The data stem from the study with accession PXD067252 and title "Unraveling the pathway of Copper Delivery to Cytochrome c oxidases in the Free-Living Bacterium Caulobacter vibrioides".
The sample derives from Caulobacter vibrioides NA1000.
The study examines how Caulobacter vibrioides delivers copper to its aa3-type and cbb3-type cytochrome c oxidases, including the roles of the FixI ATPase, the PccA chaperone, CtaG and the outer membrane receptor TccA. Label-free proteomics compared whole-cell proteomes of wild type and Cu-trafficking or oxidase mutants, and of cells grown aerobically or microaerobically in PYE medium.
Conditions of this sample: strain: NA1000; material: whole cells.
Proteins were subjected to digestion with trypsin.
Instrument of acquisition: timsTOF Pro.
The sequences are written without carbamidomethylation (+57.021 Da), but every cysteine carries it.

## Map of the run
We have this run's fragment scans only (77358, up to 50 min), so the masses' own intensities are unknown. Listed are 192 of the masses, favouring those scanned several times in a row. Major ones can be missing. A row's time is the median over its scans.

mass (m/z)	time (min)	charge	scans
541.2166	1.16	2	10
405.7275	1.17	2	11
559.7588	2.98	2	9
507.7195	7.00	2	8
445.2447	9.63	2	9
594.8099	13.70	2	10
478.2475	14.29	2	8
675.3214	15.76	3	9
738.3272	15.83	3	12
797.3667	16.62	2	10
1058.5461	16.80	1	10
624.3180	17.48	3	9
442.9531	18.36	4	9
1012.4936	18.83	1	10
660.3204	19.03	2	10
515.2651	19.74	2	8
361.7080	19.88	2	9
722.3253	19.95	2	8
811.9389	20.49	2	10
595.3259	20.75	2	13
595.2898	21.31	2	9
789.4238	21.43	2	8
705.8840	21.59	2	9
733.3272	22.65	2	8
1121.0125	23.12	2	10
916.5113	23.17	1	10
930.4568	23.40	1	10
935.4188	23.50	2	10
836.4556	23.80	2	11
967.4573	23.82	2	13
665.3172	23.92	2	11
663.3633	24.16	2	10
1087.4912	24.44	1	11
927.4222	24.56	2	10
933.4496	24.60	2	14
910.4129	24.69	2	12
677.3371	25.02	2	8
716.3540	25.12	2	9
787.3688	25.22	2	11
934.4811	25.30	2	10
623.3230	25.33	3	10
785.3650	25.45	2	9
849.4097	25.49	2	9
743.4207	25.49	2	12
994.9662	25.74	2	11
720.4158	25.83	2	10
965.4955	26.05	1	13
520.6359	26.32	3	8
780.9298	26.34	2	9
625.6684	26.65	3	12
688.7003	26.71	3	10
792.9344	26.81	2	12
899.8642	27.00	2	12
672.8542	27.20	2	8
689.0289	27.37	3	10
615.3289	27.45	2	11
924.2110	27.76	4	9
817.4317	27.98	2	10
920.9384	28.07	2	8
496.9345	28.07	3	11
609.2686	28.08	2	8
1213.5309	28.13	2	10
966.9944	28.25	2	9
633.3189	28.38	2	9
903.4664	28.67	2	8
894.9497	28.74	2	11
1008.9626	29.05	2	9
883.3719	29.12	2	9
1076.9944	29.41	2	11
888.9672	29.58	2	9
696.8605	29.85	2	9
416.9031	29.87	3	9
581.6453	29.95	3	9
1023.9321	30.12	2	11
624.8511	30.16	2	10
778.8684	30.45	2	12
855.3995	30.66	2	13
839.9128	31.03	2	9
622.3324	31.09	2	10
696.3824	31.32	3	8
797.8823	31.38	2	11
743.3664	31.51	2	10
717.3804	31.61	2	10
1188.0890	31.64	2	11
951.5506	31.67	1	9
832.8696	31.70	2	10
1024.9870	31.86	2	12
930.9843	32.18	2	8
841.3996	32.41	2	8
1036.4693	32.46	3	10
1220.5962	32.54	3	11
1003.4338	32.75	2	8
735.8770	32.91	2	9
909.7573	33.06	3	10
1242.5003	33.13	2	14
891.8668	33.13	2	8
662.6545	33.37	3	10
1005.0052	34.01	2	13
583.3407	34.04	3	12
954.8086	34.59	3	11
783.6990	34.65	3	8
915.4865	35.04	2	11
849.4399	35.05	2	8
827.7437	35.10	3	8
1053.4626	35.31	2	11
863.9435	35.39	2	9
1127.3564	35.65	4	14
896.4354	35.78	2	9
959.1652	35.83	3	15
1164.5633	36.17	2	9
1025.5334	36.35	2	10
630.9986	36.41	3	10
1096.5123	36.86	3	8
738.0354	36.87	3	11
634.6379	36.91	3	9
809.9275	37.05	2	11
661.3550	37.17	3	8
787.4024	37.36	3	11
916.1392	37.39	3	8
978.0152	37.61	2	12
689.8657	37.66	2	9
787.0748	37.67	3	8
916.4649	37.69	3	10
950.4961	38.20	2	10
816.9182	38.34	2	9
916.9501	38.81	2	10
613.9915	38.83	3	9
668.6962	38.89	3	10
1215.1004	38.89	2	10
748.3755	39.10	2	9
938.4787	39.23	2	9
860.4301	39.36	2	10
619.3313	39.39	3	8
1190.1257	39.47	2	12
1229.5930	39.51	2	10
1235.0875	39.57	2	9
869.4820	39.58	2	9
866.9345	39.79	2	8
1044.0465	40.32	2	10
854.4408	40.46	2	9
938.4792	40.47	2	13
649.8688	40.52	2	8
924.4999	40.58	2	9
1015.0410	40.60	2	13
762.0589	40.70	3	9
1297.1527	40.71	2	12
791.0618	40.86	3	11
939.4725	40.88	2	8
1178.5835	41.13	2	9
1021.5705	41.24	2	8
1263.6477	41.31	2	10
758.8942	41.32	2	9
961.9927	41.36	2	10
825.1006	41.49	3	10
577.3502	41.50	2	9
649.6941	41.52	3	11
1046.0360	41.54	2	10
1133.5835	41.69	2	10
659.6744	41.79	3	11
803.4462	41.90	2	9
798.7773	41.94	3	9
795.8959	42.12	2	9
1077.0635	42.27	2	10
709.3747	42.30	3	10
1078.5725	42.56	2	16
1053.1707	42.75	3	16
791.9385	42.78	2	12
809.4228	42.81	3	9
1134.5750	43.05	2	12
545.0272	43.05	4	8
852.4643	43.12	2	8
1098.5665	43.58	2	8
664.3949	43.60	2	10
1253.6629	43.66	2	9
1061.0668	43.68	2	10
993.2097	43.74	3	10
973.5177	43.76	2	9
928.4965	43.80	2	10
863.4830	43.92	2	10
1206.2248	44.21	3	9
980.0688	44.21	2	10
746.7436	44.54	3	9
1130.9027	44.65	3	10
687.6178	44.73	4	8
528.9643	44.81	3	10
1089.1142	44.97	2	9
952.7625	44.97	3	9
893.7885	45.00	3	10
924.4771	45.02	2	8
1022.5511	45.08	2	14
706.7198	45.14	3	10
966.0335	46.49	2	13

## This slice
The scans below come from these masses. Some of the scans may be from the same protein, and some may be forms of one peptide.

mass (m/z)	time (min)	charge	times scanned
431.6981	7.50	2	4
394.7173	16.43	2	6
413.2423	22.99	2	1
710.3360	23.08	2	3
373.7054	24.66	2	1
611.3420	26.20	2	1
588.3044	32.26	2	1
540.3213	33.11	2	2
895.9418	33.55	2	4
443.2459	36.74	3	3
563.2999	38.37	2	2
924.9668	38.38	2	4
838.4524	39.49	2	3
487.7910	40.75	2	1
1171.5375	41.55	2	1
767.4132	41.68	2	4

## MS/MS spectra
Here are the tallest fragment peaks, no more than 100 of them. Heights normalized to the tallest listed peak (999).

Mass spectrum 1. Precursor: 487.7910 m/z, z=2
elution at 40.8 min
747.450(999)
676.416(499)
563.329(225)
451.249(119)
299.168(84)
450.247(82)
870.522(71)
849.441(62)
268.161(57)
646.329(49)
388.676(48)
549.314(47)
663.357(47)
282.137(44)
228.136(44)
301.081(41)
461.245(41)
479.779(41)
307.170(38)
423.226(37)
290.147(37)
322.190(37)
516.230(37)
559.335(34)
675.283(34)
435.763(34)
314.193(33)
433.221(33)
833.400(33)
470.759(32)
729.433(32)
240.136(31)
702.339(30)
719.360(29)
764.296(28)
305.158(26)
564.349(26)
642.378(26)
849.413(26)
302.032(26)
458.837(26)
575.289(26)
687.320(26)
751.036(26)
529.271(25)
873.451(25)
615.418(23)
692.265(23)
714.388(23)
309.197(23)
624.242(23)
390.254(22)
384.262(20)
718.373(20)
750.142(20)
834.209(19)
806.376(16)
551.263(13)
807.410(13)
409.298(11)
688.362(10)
Peak identities:
  228.136 b2
  299.168 b3
  305.158 y2-NH3
  322.190 y2
  433.221 y4-NH3
  450.247 y4
  563.329 y5
  564.349 b6-H2O
  676.416 y6
  747.450 y7
First choice: NIALLGAFR [0.99]
Protein: OmdA-family protein (CCNA_01299, A0A0H3C7M3)

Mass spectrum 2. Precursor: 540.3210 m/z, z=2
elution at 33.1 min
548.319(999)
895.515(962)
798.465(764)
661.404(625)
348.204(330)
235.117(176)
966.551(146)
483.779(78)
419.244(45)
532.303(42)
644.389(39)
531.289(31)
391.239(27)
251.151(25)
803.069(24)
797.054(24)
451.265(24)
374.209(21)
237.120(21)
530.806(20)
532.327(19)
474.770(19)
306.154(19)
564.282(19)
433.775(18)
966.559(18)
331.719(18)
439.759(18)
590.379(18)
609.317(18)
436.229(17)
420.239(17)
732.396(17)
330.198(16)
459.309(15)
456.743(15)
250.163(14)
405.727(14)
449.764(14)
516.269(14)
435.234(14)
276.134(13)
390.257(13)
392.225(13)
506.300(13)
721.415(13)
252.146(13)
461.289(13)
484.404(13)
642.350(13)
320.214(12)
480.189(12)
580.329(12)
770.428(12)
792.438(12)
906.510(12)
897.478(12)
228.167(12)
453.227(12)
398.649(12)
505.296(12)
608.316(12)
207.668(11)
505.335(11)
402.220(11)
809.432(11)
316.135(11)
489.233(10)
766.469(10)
Peak identities:
  235.117 internal PH
  251.151 internal HL
  306.154 internal APH
  348.204 internal PHL
  374.209 internal LPY
  419.244 b4
  451.265 y3
  483.779 y8++
  531.289 y4-NH3
  532.327 b5
  548.319 y4
  608.316 internal PHLPY
  661.404 y5
  792.438 b7
  798.465 y6
  895.515 y7
  966.551 y8
First choice: LAPHLPYIR [0.99]
Protein: Anti-anti sigma factor/receiver protein PhyR (phyR, A0A0H3CBZ6)

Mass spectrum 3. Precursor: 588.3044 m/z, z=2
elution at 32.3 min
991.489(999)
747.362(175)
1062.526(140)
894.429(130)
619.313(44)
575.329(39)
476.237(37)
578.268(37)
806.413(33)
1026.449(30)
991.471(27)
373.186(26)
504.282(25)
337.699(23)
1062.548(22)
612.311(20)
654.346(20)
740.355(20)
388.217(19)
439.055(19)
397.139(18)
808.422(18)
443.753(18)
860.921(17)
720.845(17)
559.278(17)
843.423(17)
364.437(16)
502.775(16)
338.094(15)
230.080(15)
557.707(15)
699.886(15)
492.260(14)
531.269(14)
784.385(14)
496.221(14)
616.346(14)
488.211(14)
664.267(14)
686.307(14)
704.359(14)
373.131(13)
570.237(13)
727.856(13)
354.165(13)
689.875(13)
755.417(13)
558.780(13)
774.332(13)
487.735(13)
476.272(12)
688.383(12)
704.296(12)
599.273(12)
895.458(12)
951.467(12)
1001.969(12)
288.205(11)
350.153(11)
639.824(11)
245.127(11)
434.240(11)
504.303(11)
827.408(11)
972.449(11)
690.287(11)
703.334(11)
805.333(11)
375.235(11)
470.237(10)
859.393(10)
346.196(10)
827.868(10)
Peak identities:
  288.205 y2
  373.186 internal PFQ
  375.235 y3
  487.735 y8-NH3++
  504.282 y4
  619.313 y5
  704.296 internal PFQDES
  747.362 y6
  894.429 y7
  991.489 y8
  1062.526 y9
First choice: IAPFQDESLR [0.99]
Protein: Glutathione S-transferase (CCNA_00146, A0A0H3C3W1)

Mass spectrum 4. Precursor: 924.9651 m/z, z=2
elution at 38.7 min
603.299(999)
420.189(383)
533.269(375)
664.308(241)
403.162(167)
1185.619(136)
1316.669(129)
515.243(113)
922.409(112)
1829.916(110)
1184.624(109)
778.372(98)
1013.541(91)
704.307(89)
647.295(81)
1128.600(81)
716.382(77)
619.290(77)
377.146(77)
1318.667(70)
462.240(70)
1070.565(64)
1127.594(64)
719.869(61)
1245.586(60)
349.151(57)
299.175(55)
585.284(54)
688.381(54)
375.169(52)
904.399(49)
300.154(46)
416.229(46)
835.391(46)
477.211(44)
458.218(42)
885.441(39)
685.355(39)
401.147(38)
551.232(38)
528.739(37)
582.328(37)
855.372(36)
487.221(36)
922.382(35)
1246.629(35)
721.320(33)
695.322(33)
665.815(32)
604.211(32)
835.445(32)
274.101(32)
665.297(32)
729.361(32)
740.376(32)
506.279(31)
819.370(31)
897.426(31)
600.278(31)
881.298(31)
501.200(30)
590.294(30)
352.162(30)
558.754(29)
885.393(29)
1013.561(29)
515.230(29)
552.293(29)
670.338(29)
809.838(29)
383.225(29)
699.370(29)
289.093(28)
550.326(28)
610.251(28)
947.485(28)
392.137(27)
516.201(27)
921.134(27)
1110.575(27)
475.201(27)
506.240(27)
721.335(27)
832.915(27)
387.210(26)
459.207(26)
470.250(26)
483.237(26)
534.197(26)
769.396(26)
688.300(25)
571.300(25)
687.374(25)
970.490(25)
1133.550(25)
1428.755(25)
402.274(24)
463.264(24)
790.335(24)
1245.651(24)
Peak identities:
  349.151 b3
  403.162 b4-NH3
  420.189 b4
  506.240 y4
  533.269 b5
  550.326 internal PLLPE
  585.284 y5-H2O
  603.299 y5
  647.295 b6-NH3
  664.308 b6
  704.307 b7-NH3
  716.382 y6
  721.335 b7
  835.391 b9
  904.399 b10-H2O
  922.409 b10
  1013.561 y9
  1070.565 y10
  1110.575 y11-NH3
  1127.594 y11
  1128.600 y11 isotope
  1184.624 y12
  1185.619 y12 isotope
  1245.651 b13
  1428.755 y14
First choice: ANYAIMGGGSPLLPETEK with an M+1 precursor [0.90]
Protein: Ferrochelatase (hemH, B8GW40)

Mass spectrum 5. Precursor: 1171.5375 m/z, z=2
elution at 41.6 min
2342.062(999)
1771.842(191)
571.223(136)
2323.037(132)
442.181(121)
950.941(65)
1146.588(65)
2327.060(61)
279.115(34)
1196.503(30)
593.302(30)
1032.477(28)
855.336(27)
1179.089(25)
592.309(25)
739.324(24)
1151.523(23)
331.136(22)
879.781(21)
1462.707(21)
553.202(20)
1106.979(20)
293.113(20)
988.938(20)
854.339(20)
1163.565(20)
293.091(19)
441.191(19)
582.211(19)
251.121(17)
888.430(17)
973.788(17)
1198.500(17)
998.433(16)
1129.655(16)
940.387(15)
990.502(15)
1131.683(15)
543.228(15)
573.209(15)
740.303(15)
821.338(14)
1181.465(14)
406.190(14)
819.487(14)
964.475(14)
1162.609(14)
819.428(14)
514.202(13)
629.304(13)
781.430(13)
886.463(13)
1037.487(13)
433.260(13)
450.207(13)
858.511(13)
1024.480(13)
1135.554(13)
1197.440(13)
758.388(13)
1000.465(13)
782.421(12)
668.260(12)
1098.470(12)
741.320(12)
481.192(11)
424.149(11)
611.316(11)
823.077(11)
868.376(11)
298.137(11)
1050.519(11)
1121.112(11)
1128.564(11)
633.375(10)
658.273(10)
Peak identities:
  251.121 a2
  279.115 b2
  442.181 b3
  543.228 a4
  553.202 b4-H2O
  571.223 b4
  592.309 y5
  739.324 b6
  819.428 y7
  854.339 b7
  950.941 y17++
  1032.477 y18++
  1128.564 y10-H2O
  1146.588 y10
  1196.503 b10
  1771.842 y16
  2342.062 precursor
First choice: MFYEPADNDLPTENIWSTAK [0.45] / MFYEPADNDLPTENLWSTAK [0.45]
Protein: D-mannonate dehydratase CC0532 (CC_0532, Q9AAR4)

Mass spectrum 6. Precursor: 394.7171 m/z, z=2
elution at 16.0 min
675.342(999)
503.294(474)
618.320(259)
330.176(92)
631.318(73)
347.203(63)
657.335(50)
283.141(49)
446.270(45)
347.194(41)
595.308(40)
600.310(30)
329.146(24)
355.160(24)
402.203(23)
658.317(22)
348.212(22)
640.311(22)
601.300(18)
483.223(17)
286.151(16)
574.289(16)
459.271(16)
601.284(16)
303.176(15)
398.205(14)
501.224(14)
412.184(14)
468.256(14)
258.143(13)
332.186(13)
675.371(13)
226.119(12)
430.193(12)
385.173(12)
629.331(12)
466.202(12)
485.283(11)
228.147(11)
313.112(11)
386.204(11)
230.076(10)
Peak identities:
  228.147 y2-H2O
  230.076 internal GDG
  258.143 a3
  329.146 internal GDGV
  330.176 y3-NH3
  347.203 y3
  386.204 precursor-NH3++
  446.270 y4
  485.283 y5-H2O
  503.294 y5
  600.310 y6-H2O
  601.300 y6-NH3
  618.320 y6
  657.335 y7-H2O
  658.317 y7-NH3
  675.342 y7
First choice: IGDGVTAR [0.99]
Protein: 3-hydroxybutyryl-CoA dehydratase (CCNA_00741, A0A0H3C6G7)

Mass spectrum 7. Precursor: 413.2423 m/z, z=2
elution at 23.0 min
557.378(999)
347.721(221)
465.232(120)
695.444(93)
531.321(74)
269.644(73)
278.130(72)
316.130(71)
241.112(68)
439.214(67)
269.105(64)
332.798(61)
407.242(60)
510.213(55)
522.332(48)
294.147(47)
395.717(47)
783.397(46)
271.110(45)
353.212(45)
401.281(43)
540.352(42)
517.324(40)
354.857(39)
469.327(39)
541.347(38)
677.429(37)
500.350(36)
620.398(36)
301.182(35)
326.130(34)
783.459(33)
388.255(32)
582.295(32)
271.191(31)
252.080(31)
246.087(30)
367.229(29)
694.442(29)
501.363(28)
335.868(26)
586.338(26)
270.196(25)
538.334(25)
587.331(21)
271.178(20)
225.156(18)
Peak identities:
  241.112 a2
  269.105 b2
  269.644 b5++
  271.178 y2-NH3
  326.130 b3
  347.721 y6++
  401.281 y3
  407.242 internal HGVL
  500.350 y4
  540.352 y5-NH3
  557.378 y5
  694.442 y6
First choice: MHGVLLR [0.99]
Protein: Glycosyltransferase involved in cell wall biogenesis (CCNA_01392, A0A0H3C6E9)

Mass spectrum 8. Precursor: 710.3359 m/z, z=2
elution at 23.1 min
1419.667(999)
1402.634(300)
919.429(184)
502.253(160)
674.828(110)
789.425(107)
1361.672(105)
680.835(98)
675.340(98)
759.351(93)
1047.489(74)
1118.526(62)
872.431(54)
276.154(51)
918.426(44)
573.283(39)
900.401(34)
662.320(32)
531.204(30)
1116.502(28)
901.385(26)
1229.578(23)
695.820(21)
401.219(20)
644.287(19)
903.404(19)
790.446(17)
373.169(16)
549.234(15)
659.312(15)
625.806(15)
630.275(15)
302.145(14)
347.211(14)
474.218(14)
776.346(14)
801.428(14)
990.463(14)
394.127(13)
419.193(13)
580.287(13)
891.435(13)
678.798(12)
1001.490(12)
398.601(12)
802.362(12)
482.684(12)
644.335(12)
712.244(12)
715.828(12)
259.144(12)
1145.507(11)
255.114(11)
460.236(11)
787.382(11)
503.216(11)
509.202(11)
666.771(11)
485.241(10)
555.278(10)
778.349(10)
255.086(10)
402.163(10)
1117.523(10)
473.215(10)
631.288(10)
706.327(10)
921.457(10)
Peak identities: none made
First choice: unknown

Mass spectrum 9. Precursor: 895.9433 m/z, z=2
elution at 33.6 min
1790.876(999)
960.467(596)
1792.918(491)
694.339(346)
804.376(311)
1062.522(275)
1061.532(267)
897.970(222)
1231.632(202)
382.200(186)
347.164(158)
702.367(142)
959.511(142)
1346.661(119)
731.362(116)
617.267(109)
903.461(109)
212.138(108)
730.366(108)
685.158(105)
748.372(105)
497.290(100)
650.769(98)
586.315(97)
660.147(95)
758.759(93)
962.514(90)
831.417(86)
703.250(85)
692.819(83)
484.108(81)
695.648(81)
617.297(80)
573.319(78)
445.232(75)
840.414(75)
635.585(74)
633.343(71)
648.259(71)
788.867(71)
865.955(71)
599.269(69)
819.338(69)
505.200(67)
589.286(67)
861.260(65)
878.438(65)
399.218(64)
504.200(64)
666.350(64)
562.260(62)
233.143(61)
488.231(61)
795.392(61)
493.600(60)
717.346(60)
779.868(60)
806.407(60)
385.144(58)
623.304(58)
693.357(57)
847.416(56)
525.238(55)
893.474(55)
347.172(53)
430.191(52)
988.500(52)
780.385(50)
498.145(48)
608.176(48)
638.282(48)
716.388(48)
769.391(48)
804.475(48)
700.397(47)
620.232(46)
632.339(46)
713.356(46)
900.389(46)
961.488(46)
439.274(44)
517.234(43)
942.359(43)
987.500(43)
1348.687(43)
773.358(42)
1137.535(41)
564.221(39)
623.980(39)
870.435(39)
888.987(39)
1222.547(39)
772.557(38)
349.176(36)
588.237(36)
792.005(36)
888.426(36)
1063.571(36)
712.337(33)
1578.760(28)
Peak identities:
  347.164 y3
  445.232 b4
  589.286 a6
  599.269 b6-H2O
  617.267 b6
  632.339 y6
  702.367 a7
  712.337 b7-H2O
  730.366 b7
  779.868 y16-H2O++
  788.867 y16++
  804.376 y8
  831.417 b8
  870.435 b9-H2O
  888.426 b9
  903.461 y9
  959.511 a10
  960.467 y10
  987.500 b10
  988.500 b10 isotope
  1061.532 y11
  1231.632 y13
  1346.661 y14
  1790.876 precursor
First choice: ITTEDGITGVGDATLN(deam)GR [0.90]
Protein: D-mannonate dehydratase CC0532 (CC_0532, Q9AAR4)

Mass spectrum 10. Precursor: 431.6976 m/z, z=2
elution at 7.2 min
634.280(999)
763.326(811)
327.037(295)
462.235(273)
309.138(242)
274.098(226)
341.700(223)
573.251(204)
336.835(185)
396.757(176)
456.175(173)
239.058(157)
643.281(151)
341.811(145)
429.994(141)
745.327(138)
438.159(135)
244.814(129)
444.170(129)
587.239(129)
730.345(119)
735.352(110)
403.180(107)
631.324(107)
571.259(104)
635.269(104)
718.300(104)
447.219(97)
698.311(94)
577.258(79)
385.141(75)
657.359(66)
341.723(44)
Peak identities:
  462.235 y4
  573.251 b6
  577.258 y5
  634.280 y6
  763.326 y7
First choice: VEGDTADR [0.99]
Protein: Glycosyltransferase involved in cell wall biogenesis (CCNA_01392, A0A0H3C6E9)

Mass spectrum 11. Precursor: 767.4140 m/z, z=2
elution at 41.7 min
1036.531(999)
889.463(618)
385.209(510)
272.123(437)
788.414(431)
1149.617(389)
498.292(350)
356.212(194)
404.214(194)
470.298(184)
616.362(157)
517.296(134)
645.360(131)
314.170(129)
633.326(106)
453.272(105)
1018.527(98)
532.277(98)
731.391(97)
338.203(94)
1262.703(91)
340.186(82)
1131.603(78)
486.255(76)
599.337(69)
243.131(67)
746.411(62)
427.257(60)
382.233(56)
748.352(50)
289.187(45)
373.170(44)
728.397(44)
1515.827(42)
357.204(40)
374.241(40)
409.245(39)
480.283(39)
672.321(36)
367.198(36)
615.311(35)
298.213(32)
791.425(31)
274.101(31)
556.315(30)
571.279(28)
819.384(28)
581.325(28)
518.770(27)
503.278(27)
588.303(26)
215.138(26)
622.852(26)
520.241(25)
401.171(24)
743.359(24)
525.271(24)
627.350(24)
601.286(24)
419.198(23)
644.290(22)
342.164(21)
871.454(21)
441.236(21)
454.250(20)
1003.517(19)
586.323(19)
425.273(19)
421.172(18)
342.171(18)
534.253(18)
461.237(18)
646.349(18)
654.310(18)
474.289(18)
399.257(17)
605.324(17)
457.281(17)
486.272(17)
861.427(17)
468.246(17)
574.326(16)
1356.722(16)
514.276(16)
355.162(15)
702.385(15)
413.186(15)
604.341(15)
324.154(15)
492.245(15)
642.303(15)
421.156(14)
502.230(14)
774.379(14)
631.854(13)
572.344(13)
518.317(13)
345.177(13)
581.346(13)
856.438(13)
Peak identities:
  272.123 b3
  274.101 internal TGD
  289.187 y3
  314.170 internal AEL
  367.198 b4-H2O
  373.170 internal TGDV
  374.241 internal LLF
  385.209 b4
  404.214 y4
  421.172 internal FTGD
  427.257 internal AELL
  470.298 a5
  480.283 b5-H2O
  498.292 b5
  517.296 y5
  518.770 y10++
  599.337 y6-NH3
  616.362 y6
  622.852 y12-H2O++
  627.350 b6-H2O
  631.854 y12++
  645.360 b6
  728.397 b7-H2O
  731.391 y7
  746.411 b7
  788.414 y8
  871.454 y9-H2O
  889.463 y9
  1018.527 y10-H2O
  1036.531 y10
  1131.603 y11-H2O
  1149.617 y11
  1262.703 y12
First choice: AAELLFTGDVIDAAK [0.99]
Protein: 3-hydroxybutyryl-CoA dehydratase (CCNA_02658, A0A0H3CCN9)

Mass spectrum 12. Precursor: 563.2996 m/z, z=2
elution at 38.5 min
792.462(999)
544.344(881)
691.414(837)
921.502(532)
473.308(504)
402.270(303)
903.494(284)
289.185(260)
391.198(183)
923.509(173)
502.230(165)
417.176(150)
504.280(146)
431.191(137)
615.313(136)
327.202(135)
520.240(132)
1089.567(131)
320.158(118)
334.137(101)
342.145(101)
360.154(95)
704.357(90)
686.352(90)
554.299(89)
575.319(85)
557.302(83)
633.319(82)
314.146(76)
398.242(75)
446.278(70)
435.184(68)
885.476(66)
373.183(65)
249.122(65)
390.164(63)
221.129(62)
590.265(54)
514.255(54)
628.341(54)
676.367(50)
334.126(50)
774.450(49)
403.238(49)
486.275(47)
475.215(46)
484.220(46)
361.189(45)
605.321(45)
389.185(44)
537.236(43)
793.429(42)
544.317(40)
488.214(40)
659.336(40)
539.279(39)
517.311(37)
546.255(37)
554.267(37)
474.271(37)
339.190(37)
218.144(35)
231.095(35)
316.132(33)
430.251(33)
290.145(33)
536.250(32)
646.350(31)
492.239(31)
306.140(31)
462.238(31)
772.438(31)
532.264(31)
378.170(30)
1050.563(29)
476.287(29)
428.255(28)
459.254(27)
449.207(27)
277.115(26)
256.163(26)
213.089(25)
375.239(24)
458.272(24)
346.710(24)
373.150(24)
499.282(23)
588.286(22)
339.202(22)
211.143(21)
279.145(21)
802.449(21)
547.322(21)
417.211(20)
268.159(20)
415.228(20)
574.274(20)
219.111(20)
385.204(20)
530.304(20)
Peak identities:
  213.089 internal ET-H2O
  219.111 internal FA
  221.129 internal TF-CO
  231.095 internal ET
  249.122 internal TF
  256.163 internal AAL
  289.185 y3
  306.140 a3
  316.132 b3-H2O
  320.158 internal TFA
  327.202 internal AALA
  334.137 b3
  391.198 internal TFAA
  402.270 y4
  417.176 b4-H2O
  435.184 b4
  473.308 y5
  544.344 y6
  554.299 precursor-H2O++
  691.414 y7
  774.450 y8-H2O
  792.462 y8
  903.494 y9-H2O
  921.502 y9
  1050.563 y10-H2O
First choice: GFETFAALAAK [0.99]
Protein: Tryptophan synthase alpha chain (trpA, B8H661)

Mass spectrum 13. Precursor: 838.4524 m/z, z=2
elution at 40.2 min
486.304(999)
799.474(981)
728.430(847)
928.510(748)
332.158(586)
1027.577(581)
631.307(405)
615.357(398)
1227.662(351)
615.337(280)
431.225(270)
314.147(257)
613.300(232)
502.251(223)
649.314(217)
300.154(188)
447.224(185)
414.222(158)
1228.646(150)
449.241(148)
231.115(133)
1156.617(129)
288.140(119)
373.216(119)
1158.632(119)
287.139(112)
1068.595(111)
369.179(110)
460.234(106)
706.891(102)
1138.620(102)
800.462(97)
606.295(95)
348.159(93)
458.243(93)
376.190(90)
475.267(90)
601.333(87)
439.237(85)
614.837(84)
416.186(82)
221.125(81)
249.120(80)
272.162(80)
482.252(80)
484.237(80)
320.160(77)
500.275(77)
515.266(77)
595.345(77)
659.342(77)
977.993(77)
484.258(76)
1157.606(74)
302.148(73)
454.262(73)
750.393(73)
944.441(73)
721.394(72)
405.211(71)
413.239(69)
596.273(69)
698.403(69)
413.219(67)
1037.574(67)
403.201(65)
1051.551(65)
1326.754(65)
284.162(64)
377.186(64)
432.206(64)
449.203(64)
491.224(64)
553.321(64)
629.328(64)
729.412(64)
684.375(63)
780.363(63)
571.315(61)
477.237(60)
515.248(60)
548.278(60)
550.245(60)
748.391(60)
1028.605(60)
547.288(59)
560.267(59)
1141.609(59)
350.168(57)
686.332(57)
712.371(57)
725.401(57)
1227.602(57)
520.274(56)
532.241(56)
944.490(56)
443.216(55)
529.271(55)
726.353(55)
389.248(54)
Peak identities:
  221.125 a2
  231.115 b2-H2O
  249.120 b2
  272.162 internal TVA
  300.154 internal VAE
  332.158 b3-H2O
  350.168 b3
  389.248 y3
  413.239 internal VEAL
  431.225 b4-H2O
  443.216 internal EALE
  449.241 b4
  486.304 y4
  520.274 b5
  615.337 y5
  631.307 b6-H2O
  649.314 b6
  728.430 y6
  748.391 b7
  799.474 y7
  928.510 y8
  1027.577 y9
  1138.620 y10-H2O
  1156.617 y10
  1227.662 y11
First choice: FTTVAEVEALEPTIR [0.99]
Protein: OmdA-family protein (CCNA_01299, A0A0H3C7M3)

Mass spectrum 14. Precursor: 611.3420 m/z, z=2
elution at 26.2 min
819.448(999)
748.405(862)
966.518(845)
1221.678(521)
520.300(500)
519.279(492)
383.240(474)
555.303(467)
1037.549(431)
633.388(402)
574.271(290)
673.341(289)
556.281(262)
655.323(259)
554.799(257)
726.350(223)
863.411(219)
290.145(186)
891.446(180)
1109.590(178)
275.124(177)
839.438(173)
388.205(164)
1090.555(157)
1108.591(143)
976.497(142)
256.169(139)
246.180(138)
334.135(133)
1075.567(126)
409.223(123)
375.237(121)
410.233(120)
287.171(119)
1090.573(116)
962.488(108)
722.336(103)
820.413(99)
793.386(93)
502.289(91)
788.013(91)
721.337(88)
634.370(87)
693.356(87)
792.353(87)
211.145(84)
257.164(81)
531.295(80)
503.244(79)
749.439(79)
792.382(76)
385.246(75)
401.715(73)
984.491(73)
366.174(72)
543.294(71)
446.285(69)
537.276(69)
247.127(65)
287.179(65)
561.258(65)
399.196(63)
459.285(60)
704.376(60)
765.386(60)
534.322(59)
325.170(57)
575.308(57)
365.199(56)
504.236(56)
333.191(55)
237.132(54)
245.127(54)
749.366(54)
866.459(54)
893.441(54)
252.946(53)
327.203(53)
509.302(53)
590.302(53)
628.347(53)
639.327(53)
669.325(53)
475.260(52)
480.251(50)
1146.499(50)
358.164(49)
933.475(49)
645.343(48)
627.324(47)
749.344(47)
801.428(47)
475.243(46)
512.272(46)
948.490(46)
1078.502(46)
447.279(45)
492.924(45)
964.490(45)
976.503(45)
Peak identities:
  237.132 internal HV
  246.180 y2
  256.169 b3
  275.124 internal HH
  383.240 y3
  401.715 y7-NH3++
  410.233 y7++
  475.243 y8-NH3++
  502.289 y4-H2O
  519.279 y9++
  520.300 y4
  554.799 y10++
  633.388 y5
  748.405 y6
  801.428 y7-H2O
  819.448 y7
  839.438 b8
  948.490 y8-H2O
  966.518 y8
  976.497 b9
  1037.549 y9
  1075.567 b10
  1090.573 y10-H2O
  1108.591 y10
  1109.590 y10 isotope
  1221.678 precursor
First choice: IAAFADLHHVK [0.99]
Protein: D-mannonate dehydratase CC0532 (CC_0532, Q9AAR4)

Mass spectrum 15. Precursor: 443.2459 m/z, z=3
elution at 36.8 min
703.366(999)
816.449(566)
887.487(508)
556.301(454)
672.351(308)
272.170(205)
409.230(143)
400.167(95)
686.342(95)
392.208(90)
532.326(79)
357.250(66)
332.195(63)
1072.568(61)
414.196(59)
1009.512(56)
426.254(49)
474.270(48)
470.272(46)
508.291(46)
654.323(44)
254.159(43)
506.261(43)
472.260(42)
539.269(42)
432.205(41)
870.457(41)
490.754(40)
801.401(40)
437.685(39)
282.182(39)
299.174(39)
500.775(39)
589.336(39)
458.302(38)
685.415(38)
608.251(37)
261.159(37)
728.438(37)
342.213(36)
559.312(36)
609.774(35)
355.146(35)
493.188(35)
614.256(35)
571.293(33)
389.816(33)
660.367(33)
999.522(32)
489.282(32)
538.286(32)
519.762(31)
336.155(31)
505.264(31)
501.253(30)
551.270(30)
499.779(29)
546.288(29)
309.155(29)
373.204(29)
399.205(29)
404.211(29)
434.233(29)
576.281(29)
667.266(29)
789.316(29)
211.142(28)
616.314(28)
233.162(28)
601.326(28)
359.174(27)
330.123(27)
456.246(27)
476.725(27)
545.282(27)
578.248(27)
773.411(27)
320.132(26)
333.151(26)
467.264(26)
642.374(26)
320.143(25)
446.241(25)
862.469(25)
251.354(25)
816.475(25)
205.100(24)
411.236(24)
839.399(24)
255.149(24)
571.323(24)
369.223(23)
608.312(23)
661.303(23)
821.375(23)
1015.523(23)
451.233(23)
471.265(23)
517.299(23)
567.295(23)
Peak identities:
  233.162 internal LF-CO
  254.159 y2-H2O
  261.159 internal LF
  272.170 y2
  332.195 internal ALF
  392.208 y3-NH3
  409.230 y3
  432.205 internal FFH
  538.286 y4-H2O
  539.269 y4-NH3
  545.282 internal LFFH
  556.301 y4
  686.342 y5-NH3
  703.366 y5
  816.449 y6
  870.457 y7-NH3
  887.487 y7
  1072.568 y9
First choice: AAIGQALFFHPR [0.99]
Protein: Anti-anti sigma factor/receiver protein PhyR (phyR, A0A0H3CBZ6)

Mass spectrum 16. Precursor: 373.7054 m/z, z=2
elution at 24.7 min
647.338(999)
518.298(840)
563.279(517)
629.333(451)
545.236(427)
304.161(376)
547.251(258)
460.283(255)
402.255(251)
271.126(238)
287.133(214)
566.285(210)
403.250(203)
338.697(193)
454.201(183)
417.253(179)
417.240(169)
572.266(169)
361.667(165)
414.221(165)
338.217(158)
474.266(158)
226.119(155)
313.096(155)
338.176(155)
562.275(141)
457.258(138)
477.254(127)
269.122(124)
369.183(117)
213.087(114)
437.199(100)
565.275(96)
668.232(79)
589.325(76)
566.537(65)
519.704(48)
Peak identities: none made
First choice: unknown

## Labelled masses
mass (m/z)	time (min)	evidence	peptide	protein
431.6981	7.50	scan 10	VEGDTADR	Glycosyltransferase involved in cell wall biogenesis (A0A0H3C6E9)
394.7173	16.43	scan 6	IGDGVTAR	3-hydroxybutyryl-CoA dehydratase (A0A0H3C6G7)
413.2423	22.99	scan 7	MHGVLLR	Glycosyltransferase involved in cell wall biogenesis (A0A0H3C6E9)
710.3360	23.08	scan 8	unlabelled	-
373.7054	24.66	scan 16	unlabelled	-
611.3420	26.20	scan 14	IAAFADLHHVK	CC_0532
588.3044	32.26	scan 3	IAPFQDESLR	Glutathione S-transferase (A0A0H3C3W1)
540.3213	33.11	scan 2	LAPHLPYIR	phyR
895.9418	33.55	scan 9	ITTEDGITGVGDATLN(deam)GR	CC_0532
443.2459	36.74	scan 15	AAIGQALFFHPR	phyR
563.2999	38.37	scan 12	GFETFAALAAK	trpA
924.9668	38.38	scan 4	ANYAIMGGGSPLLPETEK with an M+1 precursor	hemH
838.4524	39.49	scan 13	FTTVAEVEALEPTIR	OmdA-family protein (A0A0H3C7M3)
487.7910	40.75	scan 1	NIALLGAFR	OmdA-family protein (A0A0H3C7M3)
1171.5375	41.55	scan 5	MFYEPADNDLPTENIWSTAK (I or L uncertain)	CC_0532
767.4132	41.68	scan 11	AAELLFTGDVIDAAK	3-hydroxybutyryl-CoA dehydratase (A0A0H3CCN9)

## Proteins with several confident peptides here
- Scans 1 and 13: 2 peptides of OmdA-family protein (CCNA_01299, A0A0H3C7M3). These scans cover residues 64-72 and 107-121 of its 208 residues.
- Scans 2 and 15: 2 peptides of Anti-anti sigma factor/receiver protein PhyR (phyR, A0A0H3CBZ6). These scans cover residues 7-15 and 249-260 of its 266 residues.
- Scans 5, 9 and 14: 3 peptides of D-mannonate dehydratase CC0532 (CC_0532, Q9AAR4). These scans cover residues 23-40, 167-186 and 299-309 of its 403 residues.
- Scans 7 and 10: 2 peptides of Glycosyltransferase involved in cell wall biogenesis (CCNA_01392, A0A0H3C6E9). These scans cover residues 58-65 and 123-129 of its 155 residues.